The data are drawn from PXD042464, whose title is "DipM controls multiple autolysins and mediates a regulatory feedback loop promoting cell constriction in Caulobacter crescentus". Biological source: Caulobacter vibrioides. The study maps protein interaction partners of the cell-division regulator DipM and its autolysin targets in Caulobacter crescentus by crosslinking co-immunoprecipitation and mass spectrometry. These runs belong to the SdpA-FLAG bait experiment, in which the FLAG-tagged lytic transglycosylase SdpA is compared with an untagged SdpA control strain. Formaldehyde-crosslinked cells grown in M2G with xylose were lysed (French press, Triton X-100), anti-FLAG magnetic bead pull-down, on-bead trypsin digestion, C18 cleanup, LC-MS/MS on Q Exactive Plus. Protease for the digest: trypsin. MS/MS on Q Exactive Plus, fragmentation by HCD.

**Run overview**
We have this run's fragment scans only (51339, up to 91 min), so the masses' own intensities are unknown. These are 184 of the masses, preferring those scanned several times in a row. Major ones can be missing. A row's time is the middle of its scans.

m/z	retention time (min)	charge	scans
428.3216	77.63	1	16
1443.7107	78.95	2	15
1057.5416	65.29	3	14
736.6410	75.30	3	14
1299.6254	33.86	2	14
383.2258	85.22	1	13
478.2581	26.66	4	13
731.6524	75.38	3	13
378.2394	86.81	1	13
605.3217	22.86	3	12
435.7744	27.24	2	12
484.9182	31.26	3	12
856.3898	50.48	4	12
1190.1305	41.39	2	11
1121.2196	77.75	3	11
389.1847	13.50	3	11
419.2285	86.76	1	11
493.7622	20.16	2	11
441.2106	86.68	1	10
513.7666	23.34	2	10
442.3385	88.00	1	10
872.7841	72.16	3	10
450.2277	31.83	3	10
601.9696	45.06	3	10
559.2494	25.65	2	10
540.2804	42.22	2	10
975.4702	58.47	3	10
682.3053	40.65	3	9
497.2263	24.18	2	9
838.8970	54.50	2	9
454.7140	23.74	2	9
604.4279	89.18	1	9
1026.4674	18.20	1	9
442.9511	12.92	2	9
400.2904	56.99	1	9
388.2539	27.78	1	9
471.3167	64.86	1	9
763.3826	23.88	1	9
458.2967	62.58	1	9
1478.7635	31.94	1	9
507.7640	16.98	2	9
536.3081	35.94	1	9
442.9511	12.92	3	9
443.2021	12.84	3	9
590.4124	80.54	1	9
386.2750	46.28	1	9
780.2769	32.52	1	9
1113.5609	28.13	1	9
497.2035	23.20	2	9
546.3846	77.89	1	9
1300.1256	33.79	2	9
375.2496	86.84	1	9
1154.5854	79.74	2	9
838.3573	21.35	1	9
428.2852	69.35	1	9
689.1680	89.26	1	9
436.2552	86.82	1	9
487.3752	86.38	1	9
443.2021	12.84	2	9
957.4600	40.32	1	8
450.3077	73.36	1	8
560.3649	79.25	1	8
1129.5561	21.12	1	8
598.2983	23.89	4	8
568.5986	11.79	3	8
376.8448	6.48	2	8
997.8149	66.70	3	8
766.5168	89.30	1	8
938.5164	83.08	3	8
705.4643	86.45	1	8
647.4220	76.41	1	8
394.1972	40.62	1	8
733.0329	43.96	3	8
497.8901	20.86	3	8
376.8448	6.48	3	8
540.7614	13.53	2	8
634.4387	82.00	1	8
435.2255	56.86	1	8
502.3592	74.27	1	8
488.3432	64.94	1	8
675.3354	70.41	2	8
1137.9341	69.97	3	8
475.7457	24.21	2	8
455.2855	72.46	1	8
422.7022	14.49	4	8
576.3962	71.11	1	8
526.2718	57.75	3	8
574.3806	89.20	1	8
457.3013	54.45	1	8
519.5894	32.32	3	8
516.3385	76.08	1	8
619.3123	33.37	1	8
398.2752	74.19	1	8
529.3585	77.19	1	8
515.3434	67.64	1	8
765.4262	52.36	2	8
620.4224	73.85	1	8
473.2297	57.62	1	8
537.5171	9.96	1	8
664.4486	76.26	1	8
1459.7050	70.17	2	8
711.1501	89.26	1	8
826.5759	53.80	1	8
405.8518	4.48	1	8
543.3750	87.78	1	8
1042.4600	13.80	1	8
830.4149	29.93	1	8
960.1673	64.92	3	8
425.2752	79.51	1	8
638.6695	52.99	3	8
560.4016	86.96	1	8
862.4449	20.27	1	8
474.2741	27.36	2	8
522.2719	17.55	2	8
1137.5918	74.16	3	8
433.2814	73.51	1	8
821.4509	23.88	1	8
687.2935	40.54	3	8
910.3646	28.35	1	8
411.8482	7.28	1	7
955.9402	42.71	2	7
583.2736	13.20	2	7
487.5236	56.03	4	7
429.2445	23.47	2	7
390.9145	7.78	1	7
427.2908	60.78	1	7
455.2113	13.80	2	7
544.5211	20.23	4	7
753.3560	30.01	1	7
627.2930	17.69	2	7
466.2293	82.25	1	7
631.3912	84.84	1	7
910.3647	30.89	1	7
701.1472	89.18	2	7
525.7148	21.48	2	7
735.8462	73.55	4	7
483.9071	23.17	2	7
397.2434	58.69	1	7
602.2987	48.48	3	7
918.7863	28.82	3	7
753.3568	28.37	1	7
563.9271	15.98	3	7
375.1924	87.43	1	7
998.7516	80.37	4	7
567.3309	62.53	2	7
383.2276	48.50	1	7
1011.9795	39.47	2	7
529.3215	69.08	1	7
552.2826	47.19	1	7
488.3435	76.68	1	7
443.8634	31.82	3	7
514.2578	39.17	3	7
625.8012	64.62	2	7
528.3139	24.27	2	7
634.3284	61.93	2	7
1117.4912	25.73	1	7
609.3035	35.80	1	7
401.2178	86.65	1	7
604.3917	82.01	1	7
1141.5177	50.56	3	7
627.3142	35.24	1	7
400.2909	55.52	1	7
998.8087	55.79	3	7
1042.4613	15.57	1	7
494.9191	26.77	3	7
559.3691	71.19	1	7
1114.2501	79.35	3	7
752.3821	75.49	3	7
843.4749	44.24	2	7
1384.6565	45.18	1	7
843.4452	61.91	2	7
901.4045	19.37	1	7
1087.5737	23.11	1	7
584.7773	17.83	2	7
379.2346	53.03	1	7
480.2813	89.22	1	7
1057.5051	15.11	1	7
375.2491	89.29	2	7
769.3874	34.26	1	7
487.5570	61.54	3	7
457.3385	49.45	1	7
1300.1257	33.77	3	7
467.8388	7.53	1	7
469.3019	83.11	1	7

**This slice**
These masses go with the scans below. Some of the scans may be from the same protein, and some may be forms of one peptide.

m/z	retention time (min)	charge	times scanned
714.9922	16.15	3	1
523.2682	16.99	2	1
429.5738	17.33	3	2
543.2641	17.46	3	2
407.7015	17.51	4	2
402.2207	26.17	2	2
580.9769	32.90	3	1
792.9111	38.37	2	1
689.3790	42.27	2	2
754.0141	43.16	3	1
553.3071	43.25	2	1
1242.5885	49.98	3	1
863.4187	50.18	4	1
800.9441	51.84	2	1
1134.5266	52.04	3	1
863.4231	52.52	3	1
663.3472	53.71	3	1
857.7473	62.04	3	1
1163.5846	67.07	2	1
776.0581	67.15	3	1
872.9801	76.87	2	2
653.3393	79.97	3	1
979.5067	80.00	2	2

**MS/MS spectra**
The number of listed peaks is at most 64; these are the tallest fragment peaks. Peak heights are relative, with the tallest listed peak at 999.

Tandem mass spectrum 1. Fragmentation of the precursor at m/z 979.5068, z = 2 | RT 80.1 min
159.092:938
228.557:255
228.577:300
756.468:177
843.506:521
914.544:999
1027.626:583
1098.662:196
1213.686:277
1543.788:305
Fragment ions: 756.47 [y7], 843.51 [y8], 914.54 [y9], 1027.63 [y10], 1098.66 [y11], 1213.69 [y12], 1543.79 [y16], 159.09 [W immonium]
Best hit: DIWGSDADALASAANLLVR [high]
Source protein: Membrane-bound lytic murein transglycosylase B (CCNA_03431, A0A0H3CBK3)

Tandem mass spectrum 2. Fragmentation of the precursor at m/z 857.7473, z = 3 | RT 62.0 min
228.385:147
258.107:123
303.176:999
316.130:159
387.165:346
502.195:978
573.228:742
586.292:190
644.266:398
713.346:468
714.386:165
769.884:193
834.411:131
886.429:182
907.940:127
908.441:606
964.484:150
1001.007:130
Fragment ions: 303.18 [y2], 586.29 [y5], 714.39 [y6], 886.43 [y8], 713.35 [y13++], 769.88 [y14++], 834.41 [y15++], 907.94 [y16++], 964.48 [y17++], 316.13 [b3], 387.17 [b4], 502.20 [b5], 573.23 [b6], 644.27 [b7], 258.11 [ADA internal]
Best hit: [-17.0265]-QGFADAALFEIGPTFHGDKPADQR [very high]
Source protein: Phenylalanine--tRNA ligase beta subunit (pheT, Q9A9E5)

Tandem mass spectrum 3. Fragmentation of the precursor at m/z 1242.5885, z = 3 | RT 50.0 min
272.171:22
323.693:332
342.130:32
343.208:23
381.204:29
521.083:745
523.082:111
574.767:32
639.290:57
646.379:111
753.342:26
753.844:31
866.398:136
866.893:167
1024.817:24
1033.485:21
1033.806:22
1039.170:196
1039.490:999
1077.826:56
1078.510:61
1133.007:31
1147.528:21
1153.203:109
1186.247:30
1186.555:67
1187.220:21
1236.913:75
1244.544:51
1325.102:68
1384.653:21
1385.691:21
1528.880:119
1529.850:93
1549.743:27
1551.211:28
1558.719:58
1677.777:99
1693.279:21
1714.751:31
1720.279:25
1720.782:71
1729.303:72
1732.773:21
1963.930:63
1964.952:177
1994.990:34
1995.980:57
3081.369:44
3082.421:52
Fragment ions: 272.17 [y2], 343.21 [y3], 646.38 [y5], 323.69 [y5++], 381.20 [y6++], 574.77 [y9++], 639.29 [y10++], 753.34 [y12++], 866.40 [y14++], 1994.99 [b19], 1714.75 [y14-NH3], 1549.74 [y27-NH3++], 1720.28 [y30-NH3++], 1236.91 [precursor-NH3+++], 753.84 [y12++ 13C], 866.89 [y14++ 13C], 1720.78 [y30-NH3++ 13C], 1995.98 [b19 13C]
Best hit: GIVPEDPTLRPASEAGQFEPEVEEEEEDFRAPR [high]
Source protein: Conserved hypothetical cytosolic protein (CCNA_03401, A0A0H3CET9)

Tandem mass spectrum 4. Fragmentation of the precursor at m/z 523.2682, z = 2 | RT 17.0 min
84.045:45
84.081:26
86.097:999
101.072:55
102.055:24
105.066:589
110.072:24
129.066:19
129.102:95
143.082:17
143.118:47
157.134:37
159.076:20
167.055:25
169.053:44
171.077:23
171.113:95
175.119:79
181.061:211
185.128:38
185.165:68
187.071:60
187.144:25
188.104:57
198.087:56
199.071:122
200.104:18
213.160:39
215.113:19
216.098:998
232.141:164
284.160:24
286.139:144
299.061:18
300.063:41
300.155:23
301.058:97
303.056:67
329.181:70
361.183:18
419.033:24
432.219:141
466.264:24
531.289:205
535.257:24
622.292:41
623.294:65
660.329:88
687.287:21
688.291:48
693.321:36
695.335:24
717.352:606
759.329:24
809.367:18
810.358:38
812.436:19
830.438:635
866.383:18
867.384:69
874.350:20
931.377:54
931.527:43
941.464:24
Fragment ions: 175.12 [y1], 232.14 [y2], 361.18 [y3], 432.22 [y4], 531.29 [y5], 660.33 [y6], 717.35 [y7], 830.44 [y8], 216.10 [b2], 329.18 [b3], 215.11 [y2-NH3], 941.46 [y9-NH3], 198.09 [b2-H2O], 199.07 [b2-NH3], 188.10 [a2], 143.12 [LG-CO internal], 159.08 [GE-CO internal], 171.11 [LG internal], 187.07 [GE internal], 286.14 [GEV internal], 300.16 [LGE internal], 84.05 [E-H2O immonium], 86.10 [L/I immonium], 101.07 [Q immonium], 102.06 [E immonium]
Best hit: SQLGEVAEGR [very high]
Source protein: Phospho-2-dehydro-3-deoxyheptonate aldolase (CCNA_02385, A0A0H3CBY3)

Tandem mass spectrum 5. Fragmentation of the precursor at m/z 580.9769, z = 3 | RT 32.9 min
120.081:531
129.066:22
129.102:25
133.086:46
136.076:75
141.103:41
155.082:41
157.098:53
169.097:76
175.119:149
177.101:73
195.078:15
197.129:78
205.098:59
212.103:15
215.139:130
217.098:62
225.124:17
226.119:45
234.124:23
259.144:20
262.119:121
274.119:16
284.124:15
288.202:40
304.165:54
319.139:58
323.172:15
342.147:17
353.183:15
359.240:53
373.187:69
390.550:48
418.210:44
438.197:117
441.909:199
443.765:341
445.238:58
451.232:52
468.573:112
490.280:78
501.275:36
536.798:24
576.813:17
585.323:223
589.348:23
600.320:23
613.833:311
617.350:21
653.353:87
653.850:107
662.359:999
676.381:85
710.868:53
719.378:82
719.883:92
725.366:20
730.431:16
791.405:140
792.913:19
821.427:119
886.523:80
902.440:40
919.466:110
Fragment ions: 175.12 [y1], 617.35 [y6], 730.43 [y7], 886.52 [y9], 443.77 [y9++], 501.28 [y10++], 536.80 [y11++], 585.32 [y12++], 613.83 [y13++], 662.36 [y14++], 719.38 [y15++], 792.91 [y16++], 821.43 [y17++], 157.10 [b2], 304.17 [b3], 418.21 [b4], 600.32 [y6-NH3], 576.81 [y12-NH3++], 653.35 [y14-H2O++], 653.85 [y14-NH3++], 710.87 [y15-NH3++], 129.10 [a2], 129.07 [GA internal], 141.10 [PA-CO internal], 155.08 [PG internal], 169.10 [PA internal], 177.10 [GF-CO internal], 205.10 [GF internal], 212.10 [NP internal], 226.12 [GPA internal], 234.12 [FN-CO internal], 262.12 [FN internal], 284.12 [PAD internal], 319.14 [GFN internal], 323.17 [PGPA internal], 438.20 [PGPAD internal], 120.08 [F immonium], 719.88 [y15++ 13C]
Best hit: VGFNPGPADGVIGAGTRR [very high]
Source protein: Membrane-bound lytic murein transglycosylase B (CCNA_03431, A0A0H3CBK3)

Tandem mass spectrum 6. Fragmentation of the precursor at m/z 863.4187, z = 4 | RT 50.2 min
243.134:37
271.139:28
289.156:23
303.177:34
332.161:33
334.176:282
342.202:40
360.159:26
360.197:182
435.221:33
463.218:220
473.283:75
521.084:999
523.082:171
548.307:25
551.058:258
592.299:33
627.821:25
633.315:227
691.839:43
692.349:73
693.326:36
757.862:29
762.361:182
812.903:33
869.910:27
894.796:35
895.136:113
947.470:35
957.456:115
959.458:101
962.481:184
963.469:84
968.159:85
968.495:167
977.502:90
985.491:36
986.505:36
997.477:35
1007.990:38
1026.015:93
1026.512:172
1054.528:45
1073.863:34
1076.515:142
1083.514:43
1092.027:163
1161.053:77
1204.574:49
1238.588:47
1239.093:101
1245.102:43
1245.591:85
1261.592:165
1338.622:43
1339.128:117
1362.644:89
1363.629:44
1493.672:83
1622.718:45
Fragment ions: 303.18 [y3], 360.20 [y4], 473.28 [y5], 633.32 [y6], 762.36 [y7], 962.48 [y9], 1076.52 [y10], 1204.57 [y11], 1261.59 [y12], 1362.64 [y13], 1493.67 [y14], 1622.72 [y15], 1092.03 [y21++], 1238.59 [y24++], 1338.62 [y26++], 334.18 [b3], 463.22 [b4], 1245.10 [b24++], 1083.51 [y21-NH3++], 957.46 [b9-H2O], 435.22 [a4], 243.13 [EI internal], 271.14 [AQA internal], 342.20 [VEI internal], 1239.09 [y24++ 13C], 1339.13 [y26++ 13C]
Best hit: SFVEIAQAEGVHPGGVHLEMTGQNVTEC[+57.0215]LGGAR [very high]
Source protein: Phospho-2-dehydro-3-deoxyheptonate aldolase (CCNA_02385, A0A0H3CBY3)

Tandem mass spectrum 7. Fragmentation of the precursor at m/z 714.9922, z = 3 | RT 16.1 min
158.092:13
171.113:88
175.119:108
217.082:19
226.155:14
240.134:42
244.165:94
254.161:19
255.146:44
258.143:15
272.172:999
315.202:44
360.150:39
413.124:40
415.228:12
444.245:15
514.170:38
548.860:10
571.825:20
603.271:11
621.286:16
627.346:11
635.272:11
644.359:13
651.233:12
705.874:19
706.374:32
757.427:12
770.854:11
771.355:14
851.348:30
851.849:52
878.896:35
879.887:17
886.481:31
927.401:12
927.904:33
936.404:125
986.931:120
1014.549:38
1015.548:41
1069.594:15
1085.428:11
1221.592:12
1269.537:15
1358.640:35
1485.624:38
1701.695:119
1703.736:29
Fragment ions: 175.12 [y1], 272.17 [y2], 621.29 [y9++], 770.85 [y12++], 986.93 [y16++], 171.11 [b2], 258.14 [b3], 603.27 [b6], 1221.59 [b11], 1358.64 [b12], 878.90 [b15++], 936.40 [b16++], 158.09 [y1-NH3], 254.16 [y2-H2O], 255.15 [y2-NH3], 240.13 [b3-H2O], 927.40 [b16-H2O++], 927.90 [b16-NH3++], 217.08 [SE internal], 413.12 [HC[+57.0215]D internal], 514.17 [THC[+57.0215]D internal], 771.36 [y12++ 13C]
Best hit: AVSETDLADRYHTHC[+57.0215]DPR [very high]
Source protein: Phospho-2-dehydro-3-deoxyheptonate aldolase (CCNA_02385, A0A0H3CBY3)
Likely also present: ASQKQEITVEAPK (2+), giving 244.17 [y2], 315.20 [y3], 415.23 [b4], 444.25 [y4], 644.36 [y6], 1014.55 [y9]

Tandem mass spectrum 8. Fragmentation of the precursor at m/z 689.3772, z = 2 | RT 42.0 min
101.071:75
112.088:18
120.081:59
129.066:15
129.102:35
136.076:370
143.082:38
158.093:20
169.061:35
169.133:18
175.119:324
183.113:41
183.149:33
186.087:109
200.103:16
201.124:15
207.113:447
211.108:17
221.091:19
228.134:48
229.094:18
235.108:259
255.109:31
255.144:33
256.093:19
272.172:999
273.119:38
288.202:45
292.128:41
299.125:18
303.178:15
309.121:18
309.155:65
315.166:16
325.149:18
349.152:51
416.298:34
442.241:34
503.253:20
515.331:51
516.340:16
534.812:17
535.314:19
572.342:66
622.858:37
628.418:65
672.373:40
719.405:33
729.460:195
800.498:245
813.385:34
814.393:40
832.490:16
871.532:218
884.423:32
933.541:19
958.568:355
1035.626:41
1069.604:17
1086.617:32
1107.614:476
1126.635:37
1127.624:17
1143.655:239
Fragment ions: 175.12 [y1], 288.20 [y2], 515.33 [y4], 628.42 [y5], 729.46 [y6], 800.50 [y7], 871.53 [y8], 958.57 [y9], 1086.62 [y10], 1143.66 [y11], 235.11 [b2], 292.13 [b3], 158.09 [y1-NH3], 1069.60 [y10-NH3], 534.81 [y10-H2O++], 1126.64 [y11-NH3], 207.11 [a2], 143.08 [AA internal], 186.09 [GQ internal], 221.09 [YG internal], 228.13 [LN internal], 255.11 [GQS-H2O internal], 273.12 [GQS internal], 349.15 [YGQ internal], 101.07 [Q immonium], 112.09 [R-NH3 immonium], 136.08 [Y immonium], 535.31 [y10-H2O++ 13C]
Best hit: AYGQSAATLNLLR [very high]
Source protein: Phospho-2-dehydro-3-deoxyheptonate aldolase (CCNA_02385, A0A0H3CBY3)

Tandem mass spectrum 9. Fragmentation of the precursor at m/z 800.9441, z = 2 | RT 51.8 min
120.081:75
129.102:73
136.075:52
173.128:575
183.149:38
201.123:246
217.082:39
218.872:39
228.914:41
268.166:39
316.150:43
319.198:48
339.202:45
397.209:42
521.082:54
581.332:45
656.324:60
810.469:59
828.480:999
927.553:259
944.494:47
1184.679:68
Fragment ions: 319.20 [y3], 828.48 [y8], 927.55 [y9], 1184.68 [y12], 201.12 [b2], 316.15 [b3], 129.10 [y1-H2O], 810.47 [y8-H2O], 656.32 [b7-H2O], 173.13 [a2], 217.08 [DT internal], 268.17 [PGI internal], 397.21 [PGIE internal], 581.33 [PGIELA internal]
Best hit: TVDTGSLVPGIELATK [high]
Source protein: Phenylalanine--tRNA ligase beta subunit (pheT, Q9A9E5)

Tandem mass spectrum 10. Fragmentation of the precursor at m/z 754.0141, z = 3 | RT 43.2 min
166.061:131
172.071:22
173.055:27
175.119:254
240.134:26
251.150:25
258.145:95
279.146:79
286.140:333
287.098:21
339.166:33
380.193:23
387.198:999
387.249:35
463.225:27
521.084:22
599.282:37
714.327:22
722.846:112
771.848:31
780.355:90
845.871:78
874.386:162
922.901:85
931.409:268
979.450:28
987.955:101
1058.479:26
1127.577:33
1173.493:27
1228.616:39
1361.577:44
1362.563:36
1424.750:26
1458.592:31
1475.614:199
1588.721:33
Fragment ions: 175.12 [y1], 387.20 [y3], 599.28 [y5], 722.85 [y12++], 780.36 [y13++], 845.87 [y14++], 874.39 [y15++], 931.41 [y16++], 987.96 [y17++], 173.06 [b2], 286.14 [b3], 714.33 [y12-NH3++], 771.85 [y13-NH3++], 922.90 [y16-NH3++], 979.45 [y17-NH3++], 258.15 [a3], 172.07 [NG internal]
Best hit: GDIINGMDFNEAERVPDPDR [very high]
Source protein: Phospho-2-dehydro-3-deoxyheptonate aldolase (CCNA_02385, A0A0H3CBY3)

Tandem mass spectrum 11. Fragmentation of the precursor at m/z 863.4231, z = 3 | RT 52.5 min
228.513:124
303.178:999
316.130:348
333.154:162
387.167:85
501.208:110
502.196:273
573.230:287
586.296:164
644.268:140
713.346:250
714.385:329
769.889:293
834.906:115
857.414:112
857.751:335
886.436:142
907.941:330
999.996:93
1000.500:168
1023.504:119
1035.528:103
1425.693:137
Compared with scan 2, this peptide measures about 17.03 Da heavier. Recurring here: scan 2's y2, y5, y6, y8, y13++, y14++ and y16++. Moved by the same mass: scan 2's b3 to 333.15.
Fragment ions: 303.18 [y2], 586.30 [y5], 714.39 [y6], 886.44 [y8], 1023.50 [y9], 1425.69 [y13], 713.35 [y13++], 769.89 [y14++], 907.94 [y16++], 1000.00 [y18++], 1035.53 [y19++], 333.15 [b3], 316.13 [b3-NH3], 387.17 [b4-NH3], 501.21 [b5-H2O], 502.20 [b5-NH3], 573.23 [b6-NH3], 644.27 [b7-NH3], 857.41 [precursor-H2O+++], 857.75 [precursor-NH3+++], 1000.50 [y18++ 13C]
Best hit: QGFADAALFEIGPTFHGDKPADQR [high]
Source protein: Phenylalanine--tRNA ligase beta subunit (pheT, Q9A9E5)

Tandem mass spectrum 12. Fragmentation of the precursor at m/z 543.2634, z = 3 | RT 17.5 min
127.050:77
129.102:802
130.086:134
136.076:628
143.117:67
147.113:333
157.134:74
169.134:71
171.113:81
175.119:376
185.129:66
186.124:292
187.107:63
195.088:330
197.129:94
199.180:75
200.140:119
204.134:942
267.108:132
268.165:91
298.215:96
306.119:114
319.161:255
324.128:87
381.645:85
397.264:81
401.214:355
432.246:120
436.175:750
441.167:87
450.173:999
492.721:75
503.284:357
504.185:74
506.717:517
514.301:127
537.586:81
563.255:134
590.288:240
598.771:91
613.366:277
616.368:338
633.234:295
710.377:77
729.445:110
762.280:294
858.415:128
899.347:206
Fragment ions: 147.11 [y1], 204.13 [y2], 319.16 [y3], 432.25 [y4], 503.28 [y5], 616.37 [y6], 729.45 [y7], 195.09 [b2], 324.13 [b3], 633.23 [b6], 762.28 [b7], 381.65 [b7++], 899.35 [b8], 450.17 [b8++], 506.72 [b9++], 563.26 [b10++], 598.77 [b11++], 129.10 [y1-H2O], 130.09 [y1-NH3], 186.12 [y2-H2O], 187.11 [y2-NH3], 306.12 [b3-H2O], 441.17 [b8-H2O++], 537.59 [precursor-NH3+++], 157.13 [IA-CO internal], 185.13 [IA internal], 267.11 [EH internal], 298.22 [LIA internal]
Best hit: HGEHGDEHLIALDGK [very high]
Source protein: Phenylalanine--tRNA ligase beta subunit (pheT, Q9A9E5)

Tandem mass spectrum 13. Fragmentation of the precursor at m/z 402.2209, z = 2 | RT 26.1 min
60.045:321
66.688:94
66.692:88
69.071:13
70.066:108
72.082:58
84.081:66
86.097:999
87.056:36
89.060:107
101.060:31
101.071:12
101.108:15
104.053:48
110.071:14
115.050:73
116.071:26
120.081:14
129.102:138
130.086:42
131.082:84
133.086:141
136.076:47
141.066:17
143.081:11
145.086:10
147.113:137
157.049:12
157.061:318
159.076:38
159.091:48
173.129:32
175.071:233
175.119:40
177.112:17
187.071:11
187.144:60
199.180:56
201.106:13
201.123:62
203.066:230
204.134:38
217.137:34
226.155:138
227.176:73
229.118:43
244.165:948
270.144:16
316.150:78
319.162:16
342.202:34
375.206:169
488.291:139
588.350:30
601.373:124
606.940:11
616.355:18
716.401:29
Fragment ions: 147.11 [y1], 244.17 [y2], 375.21 [y3], 488.29 [y4], 601.37 [y5], 716.40 [y6], 203.07 [b2], 316.15 [b3], 129.10 [y1-H2O], 130.09 [y1-NH3], 226.16 [y2-H2O], 60.05 [a1], 175.07 [a2], 199.18 [IL-CO internal], 201.12 [DI-CO internal], 227.18 [IL internal], 229.12 [DI internal], 342.20 [DIL internal], 70.07 [P immonium], 84.08 [K-NH3 immonium], 86.10 [L/I immonium], 101.11 [K immonium], 104.05 [M immonium]
Best hit: SDILMPK [very high]
Source protein: Conserved hypothetical cytosolic protein (CCNA_03401, A0A0H3CET9)

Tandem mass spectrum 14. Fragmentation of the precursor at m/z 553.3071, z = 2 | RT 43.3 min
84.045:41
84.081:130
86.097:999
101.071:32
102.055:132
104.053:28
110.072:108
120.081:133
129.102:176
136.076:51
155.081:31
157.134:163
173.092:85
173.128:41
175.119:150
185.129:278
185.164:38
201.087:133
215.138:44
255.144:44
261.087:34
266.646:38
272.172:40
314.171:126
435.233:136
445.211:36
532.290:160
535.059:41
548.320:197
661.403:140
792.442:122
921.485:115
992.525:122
Fragment ions: 175.12 [y1], 272.17 [y2], 435.23 [y3], 548.32 [y4], 661.40 [y5], 792.44 [y6], 921.49 [y7], 992.53 [y8], 185.13 [b2], 314.17 [b3], 445.21 [b4], 255.14 [y2-NH3], 157.13 [a2], 173.09 [AE-CO internal], 201.09 [AE internal], 84.05 [E-H2O immonium], 86.10 [L/I immonium], 102.06 [E immonium], 104.05 [M immonium], 136.08 [Y immonium]
Best hit: IAEMILYPR [very high]
Source protein: Potassium channel protein (CCNA_01688, A0A0H3CA15)

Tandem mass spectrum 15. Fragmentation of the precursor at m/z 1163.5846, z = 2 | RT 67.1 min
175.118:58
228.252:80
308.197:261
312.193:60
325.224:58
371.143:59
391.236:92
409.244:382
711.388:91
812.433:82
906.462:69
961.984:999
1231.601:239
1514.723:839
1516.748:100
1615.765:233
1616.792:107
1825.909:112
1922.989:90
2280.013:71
Fragment ions: 175.12 [y1], 1231.60 [y11], 1514.72 [y13], 1615.77 [y14], 1825.91 [y16], 1922.99 [y17], 961.98 [y17++], 711.39 [b8], 812.43 [b9], 308.20 [PPI internal], 312.19 [PIT internal], 409.24 [PPIT internal]
Best hit: FAGGAPPITPWPVETPLSMSDR [high]
Source protein: Membrane-bound lytic murein transglycosylase B (CCNA_03431, A0A0H3CBK3)

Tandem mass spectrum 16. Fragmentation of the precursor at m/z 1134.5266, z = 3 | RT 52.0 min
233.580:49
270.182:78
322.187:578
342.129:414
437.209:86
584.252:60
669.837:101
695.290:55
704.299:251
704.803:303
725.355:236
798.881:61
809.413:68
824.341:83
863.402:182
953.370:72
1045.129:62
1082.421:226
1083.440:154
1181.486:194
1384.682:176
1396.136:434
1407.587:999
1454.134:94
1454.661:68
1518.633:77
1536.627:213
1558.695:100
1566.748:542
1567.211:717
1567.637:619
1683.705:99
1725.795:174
Fragment ions: 322.19 [y2], 437.21 [y3], 695.29 [y5], 824.34 [y6], 953.37 [y7], 1082.42 [y8], 1181.49 [y9], 1407.59 [y11], 704.30 [y11++], 1536.63 [y12], 1683.71 [y13], 1396.14 [y24++], 270.18 [b3], 809.41 [b8], 1518.63 [y12-H2O], 342.13 [PED internal], 584.25 [PEVEE internal], 704.80 [y11++ 13C]
Best hit: GIVPEDPTLRPASEAGQFEPEVEEEEEDFR [high]
Source protein: Conserved hypothetical cytosolic protein (CCNA_03401, A0A0H3CET9)

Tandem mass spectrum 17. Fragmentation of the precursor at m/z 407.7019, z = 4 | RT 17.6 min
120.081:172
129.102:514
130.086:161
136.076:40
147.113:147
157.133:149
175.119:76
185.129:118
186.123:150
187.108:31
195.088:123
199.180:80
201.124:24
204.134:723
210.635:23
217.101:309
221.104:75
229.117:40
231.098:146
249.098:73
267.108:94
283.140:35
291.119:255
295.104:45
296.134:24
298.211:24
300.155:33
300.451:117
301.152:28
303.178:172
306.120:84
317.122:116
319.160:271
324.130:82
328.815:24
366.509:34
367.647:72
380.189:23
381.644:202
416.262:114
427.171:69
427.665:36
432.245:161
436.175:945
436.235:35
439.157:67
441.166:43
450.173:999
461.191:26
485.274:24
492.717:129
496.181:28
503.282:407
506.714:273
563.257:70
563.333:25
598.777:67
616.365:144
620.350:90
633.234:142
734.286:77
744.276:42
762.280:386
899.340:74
Same neutral mass as scan 12, in a different charge state and at about the same time. Recurring here: that scan's b10++, b11++, y1, y2, y3, y4, y5 and y6.
Fragment ions: 147.11 [y1], 204.13 [y2], 319.16 [y3], 432.25 [y4], 503.28 [y5], 616.37 [y6], 195.09 [b2], 324.13 [b3], 461.19 [b4], 231.10 [b4++], 633.23 [b6], 317.12 [b6++], 762.28 [b7], 381.64 [b7++], 899.34 [b8], 450.17 [b8++], 300.45 [b8+++], 506.71 [b9++], 563.26 [b10++], 598.78 [b11++], 129.10 [y1-H2O], 130.09 [y1-NH3], 186.12 [y2-H2O], 187.11 [y2-NH3], 301.15 [y3-H2O], 485.27 [y5-H2O], 306.12 [b3-H2O], 744.28 [b7-H2O], 441.17 [b8-H2O++], 296.13 [a3], 734.29 [a7], 157.13 [IA-CO internal], 185.13 [IA internal], 201.12 [LD-CO internal], 229.12 [LD internal], 249.10 [EH-H2O internal], 267.11 [EH internal], 298.21 [LIA internal], 300.16 [ALD internal], 439.16 [EHGD internal]
Best hit: HGEHGDEHLIALDGK [very high]
Source protein: Phenylalanine--tRNA ligase beta subunit (pheT, Q9A9E5)

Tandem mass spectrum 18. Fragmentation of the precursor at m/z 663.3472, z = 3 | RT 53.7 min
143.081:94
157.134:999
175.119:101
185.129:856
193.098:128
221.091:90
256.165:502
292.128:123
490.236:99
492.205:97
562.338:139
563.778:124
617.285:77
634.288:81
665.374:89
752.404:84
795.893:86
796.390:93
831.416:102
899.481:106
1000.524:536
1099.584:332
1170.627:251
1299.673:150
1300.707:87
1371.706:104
Fragment ions: 665.37 [y5], 752.40 [y6], 899.48 [y7], 1000.52 [y8], 1099.58 [y9], 1170.63 [y10], 1299.67 [y11], 795.89 [y14++], 831.42 [y15++], 185.13 [b2], 256.17 [b3], 157.13 [a2], 143.08 [AA internal], 193.10 [GY-CO internal], 221.09 [GY internal], 292.13 [AGY internal], 796.39 [y14++ 13C]
Best hit: ALAAAGYAEAVTFSFTNRK [very high]
Source protein: Phenylalanine--tRNA ligase beta subunit (pheT, Q9A9E5)

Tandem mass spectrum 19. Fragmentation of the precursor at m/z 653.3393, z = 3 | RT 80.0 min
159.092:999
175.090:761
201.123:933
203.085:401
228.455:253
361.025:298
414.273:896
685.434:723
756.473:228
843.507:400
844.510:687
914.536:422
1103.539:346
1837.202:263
Same neutral mass as scan 1, at another charge and at about the same time. Recurring here: that scan's y7, y8 and y9.
Fragment ions: 685.43 [y6], 756.47 [y7], 843.51 [y8], 914.54 [y9], 201.12 [a2], 159.09 [W immonium]
Best hit: DIWGSDADALASAANLLVR [low]
Source protein: Membrane-bound lytic murein transglycosylase B (CCNA_03431, A0A0H3CBK3), if the peptide is right

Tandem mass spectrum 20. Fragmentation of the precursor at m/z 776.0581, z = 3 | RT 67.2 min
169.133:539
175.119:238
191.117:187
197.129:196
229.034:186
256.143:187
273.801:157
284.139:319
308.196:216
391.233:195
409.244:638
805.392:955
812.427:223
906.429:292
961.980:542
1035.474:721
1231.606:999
Same neutral mass as scan 15, in a different charge state and at about the same time. Recurring here: scan 15's b9, y1, y11 and y17++.
Fragment ions: 175.12 [y1], 805.39 [y7], 906.43 [y8], 1035.47 [y9], 1231.61 [y11], 961.98 [y17++], 812.43 [b9], 191.12 [a2], 169.13 [PV-CO internal], 197.13 [PV internal], 256.14 [PW-CO internal], 284.14 [PW internal], 308.20 [PPI internal], 409.24 [PPIT internal]
Best hit: FAGGAPPITPWPVETPLSMSDR [high]
Source protein: Membrane-bound lytic murein transglycosylase B (CCNA_03431, A0A0H3CBK3)

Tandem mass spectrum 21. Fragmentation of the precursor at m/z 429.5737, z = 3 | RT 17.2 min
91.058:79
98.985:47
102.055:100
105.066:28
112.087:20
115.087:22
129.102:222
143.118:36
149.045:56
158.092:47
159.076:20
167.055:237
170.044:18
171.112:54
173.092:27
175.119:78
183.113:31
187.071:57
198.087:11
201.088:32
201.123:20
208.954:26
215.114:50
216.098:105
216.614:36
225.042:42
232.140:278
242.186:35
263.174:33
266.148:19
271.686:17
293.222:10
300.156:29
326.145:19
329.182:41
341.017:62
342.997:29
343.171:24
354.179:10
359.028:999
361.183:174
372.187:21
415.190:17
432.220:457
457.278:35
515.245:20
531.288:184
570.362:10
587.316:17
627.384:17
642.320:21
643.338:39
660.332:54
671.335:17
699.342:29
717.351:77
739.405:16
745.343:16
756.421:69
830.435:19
Relative to scan 4, the neutral mass is about 241.18 Da heavier. The peaks in common include scan 4's y1, y2, y3, y4, y5, y6, y7 and y8. Shifted by that mass: scan 4's b2 to 457.28 (b4 here), b3 to 570.36 (b5 here).
Fragment ions: 175.12 [y1], 232.14 [y2], 361.18 [y3], 432.22 [y4], 216.61 [y4++], 531.29 [y5], 266.15 [y5++], 660.33 [y6], 717.35 [y7], 830.44 [y8], 587.32 [y11++], 242.19 [b2], 457.28 [b4], 570.36 [b5], 627.38 [b6], 756.42 [b7], 158.09 [y1-NH3], 215.11 [y2-NH3], 343.17 [y3-H2O], 415.19 [y4-NH3], 642.32 [y6-H2O], 699.34 [y7-H2O], 739.41 [b7-NH3], 300.16 [LGE internal], 329.18 [SQL internal], 102.06 [E immonium], 112.09 [R-NH3 immonium]
Best hit: LKSQLGEVAEGR [very high]
Source protein: Phospho-2-dehydro-3-deoxyheptonate aldolase (CCNA_02385, A0A0H3CBY3)

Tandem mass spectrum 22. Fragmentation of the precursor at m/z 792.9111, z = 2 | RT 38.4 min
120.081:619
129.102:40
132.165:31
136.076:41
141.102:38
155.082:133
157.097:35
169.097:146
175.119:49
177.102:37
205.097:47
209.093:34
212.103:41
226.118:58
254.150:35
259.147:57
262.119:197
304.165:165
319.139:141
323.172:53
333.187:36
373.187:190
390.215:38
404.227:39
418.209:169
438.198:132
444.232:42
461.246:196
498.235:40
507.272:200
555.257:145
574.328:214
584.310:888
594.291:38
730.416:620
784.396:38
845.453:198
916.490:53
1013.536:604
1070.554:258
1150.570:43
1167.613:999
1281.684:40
Relative to scan 5, this peptide measures about 156.10 Da lighter. Recurring here: scan 5's b2, b3, b4 and y1. Shifted by that mass, divided by the ion's charge: scan 5's y6 to 461.25 (y5 here), y7 to 574.33 (y6 here), y9 to 730.42 (y8 here), y12++ to 507.27 (y11++ here), y14++ to 584.31 (y13++ here).
Fragment ions: 175.12 [y1], 333.19 [y3], 404.23 [y4], 461.25 [y5], 574.33 [y6], 730.42 [y8], 845.45 [y9], 916.49 [y10], 1013.54 [y11], 507.27 [y11++], 1070.55 [y12], 1167.61 [y13], 584.31 [y13++], 157.10 [b2], 304.17 [b3], 418.21 [b4], 1150.57 [y13-NH3], 498.24 [b5-NH3], 555.26 [b6-NH3], 129.10 [a2], 390.22 [a4], 784.40 [precursor-NH3++], 141.10 [PA-CO internal], 155.08 [PG internal], 169.10 [PA internal], 177.10 [GF-CO internal], 205.10 [GF internal], 212.10 [NP internal], 226.12 [GPA internal], 262.12 [FN internal], 319.14 [GFN internal], 323.17 [PGPA internal], 438.20 [PGPAD internal], 120.08 [F immonium]
Best hit: VGFNPGPADGVIGAGTR [very high]
Source protein: Membrane-bound lytic murein transglycosylase B (CCNA_03431, A0A0H3CBK3)

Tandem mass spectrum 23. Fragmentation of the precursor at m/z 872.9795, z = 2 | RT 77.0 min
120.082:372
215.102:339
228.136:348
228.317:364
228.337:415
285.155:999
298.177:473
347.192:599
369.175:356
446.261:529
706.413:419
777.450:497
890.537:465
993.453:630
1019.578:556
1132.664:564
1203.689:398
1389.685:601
Fragment ions: 347.19 [y3], 446.26 [y4], 706.41 [y6], 777.45 [y7], 890.54 [y8], 1019.58 [y9], 1132.66 [y10], 1203.69 [y11], 228.14 [b2], 285.16 [b3], 120.08 [F immonium]
Best hit: LNGEQALELAFLVAEK [very high]
Source protein: Phospho-2-dehydro-3-deoxyheptonate aldolase (CCNA_02385, A0A0H3CBY3)

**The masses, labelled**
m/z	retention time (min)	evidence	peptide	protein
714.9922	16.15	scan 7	AVSETDLADRYHTHC[+57.0215]DPR	Phospho-2-dehydro-3-deoxyheptonate aldolase (A0A0H3CBY3)
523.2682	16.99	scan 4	SQLGEVAEGR	Phospho-2-dehydro-3-deoxyheptonate aldolase (A0A0H3CBY3)
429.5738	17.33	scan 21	LKSQLGEVAEGR	Phospho-2-dehydro-3-deoxyheptonate aldolase (A0A0H3CBY3)
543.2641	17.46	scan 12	HGEHGDEHLIALDGK	pheT
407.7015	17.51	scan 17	HGEHGDEHLIALDGK	pheT
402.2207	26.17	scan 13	SDILMPK	Conserved hypothetical cytosolic protein (A0A0H3CET9)
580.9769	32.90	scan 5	VGFNPGPADGVIGAGTRR	Membrane-bound lytic murein transglycosylase B (A0A0H3CBK3)
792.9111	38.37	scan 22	VGFNPGPADGVIGAGTR	Membrane-bound lytic murein transglycosylase B (A0A0H3CBK3)
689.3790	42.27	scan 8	AYGQSAATLNLLR	Phospho-2-dehydro-3-deoxyheptonate aldolase (A0A0H3CBY3)
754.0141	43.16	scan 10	GDIINGMDFNEAERVPDPDR	Phospho-2-dehydro-3-deoxyheptonate aldolase (A0A0H3CBY3)
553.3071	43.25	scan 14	IAEMILYPR	Potassium channel protein (A0A0H3CA15)
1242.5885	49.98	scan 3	GIVPEDPTLRPASEAGQFEPEVEEEEEDFRAPR	Conserved hypothetical cytosolic protein (A0A0H3CET9)
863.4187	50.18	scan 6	SFVEIAQAEGVHPGGVHLEMTGQNVTEC[+57.0215]LGGAR	Phospho-2-dehydro-3-deoxyheptonate aldolase (A0A0H3CBY3)
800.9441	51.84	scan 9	TVDTGSLVPGIELATK	pheT
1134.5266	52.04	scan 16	GIVPEDPTLRPASEAGQFEPEVEEEEEDFR	Conserved hypothetical cytosolic protein (A0A0H3CET9)
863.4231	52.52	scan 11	QGFADAALFEIGPTFHGDKPADQR	pheT
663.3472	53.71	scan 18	ALAAAGYAEAVTFSFTNRK	pheT
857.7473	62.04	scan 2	[-17.0265]-QGFADAALFEIGPTFHGDKPADQR	pheT
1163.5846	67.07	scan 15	FAGGAPPITPWPVETPLSMSDR	Membrane-bound lytic murein transglycosylase B (A0A0H3CBK3)
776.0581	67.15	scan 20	FAGGAPPITPWPVETPLSMSDR	Membrane-bound lytic murein transglycosylase B (A0A0H3CBK3)
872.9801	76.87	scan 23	LNGEQALELAFLVAEK	Phospho-2-dehydro-3-deoxyheptonate aldolase (A0A0H3CBY3)
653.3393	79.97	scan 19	DIWGSDADALASAANLLVR (uncertain)	Membrane-bound lytic murein transglycosylase B (A0A0H3CBK3), if the peptide is right
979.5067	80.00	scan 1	DIWGSDADALASAANLLVR	Membrane-bound lytic murein transglycosylase B (A0A0H3CBK3)

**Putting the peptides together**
- Scans 1, 5, 15, 20 and 22: 4 peptides of Membrane-bound lytic murein transglycosylase B (CCNA_03431, A0A0H3CBK3). These scans cover residues 236-254, 352-373 and 383-400 of its 433 residues. Scan 19 may belong here too.
- Scans 2, 9, 11, 12, 17 and 18: 4 peptides of Phenylalanine--tRNA ligase beta subunit (pheT, Q9A9E5). These scans cover residues 281-295, 367-382, 504-522 and 565-588 of its 799 residues.
- Scans 3, 13 and 16: 3 peptides of Conserved hypothetical cytosolic protein (CCNA_03401, A0A0H3CET9). These scans cover residues 2-8 and 183-215 of its 237 residues.
- Scans 4, 6, 7, 8, 10, 21 and 23: 7 peptides of Phospho-2-dehydro-3-deoxyheptonate aldolase (CCNA_02385, A0A0H3CBY3). These scans cover residues 50-61, 135-154, 158-170 and 379-445 of its 459 residues.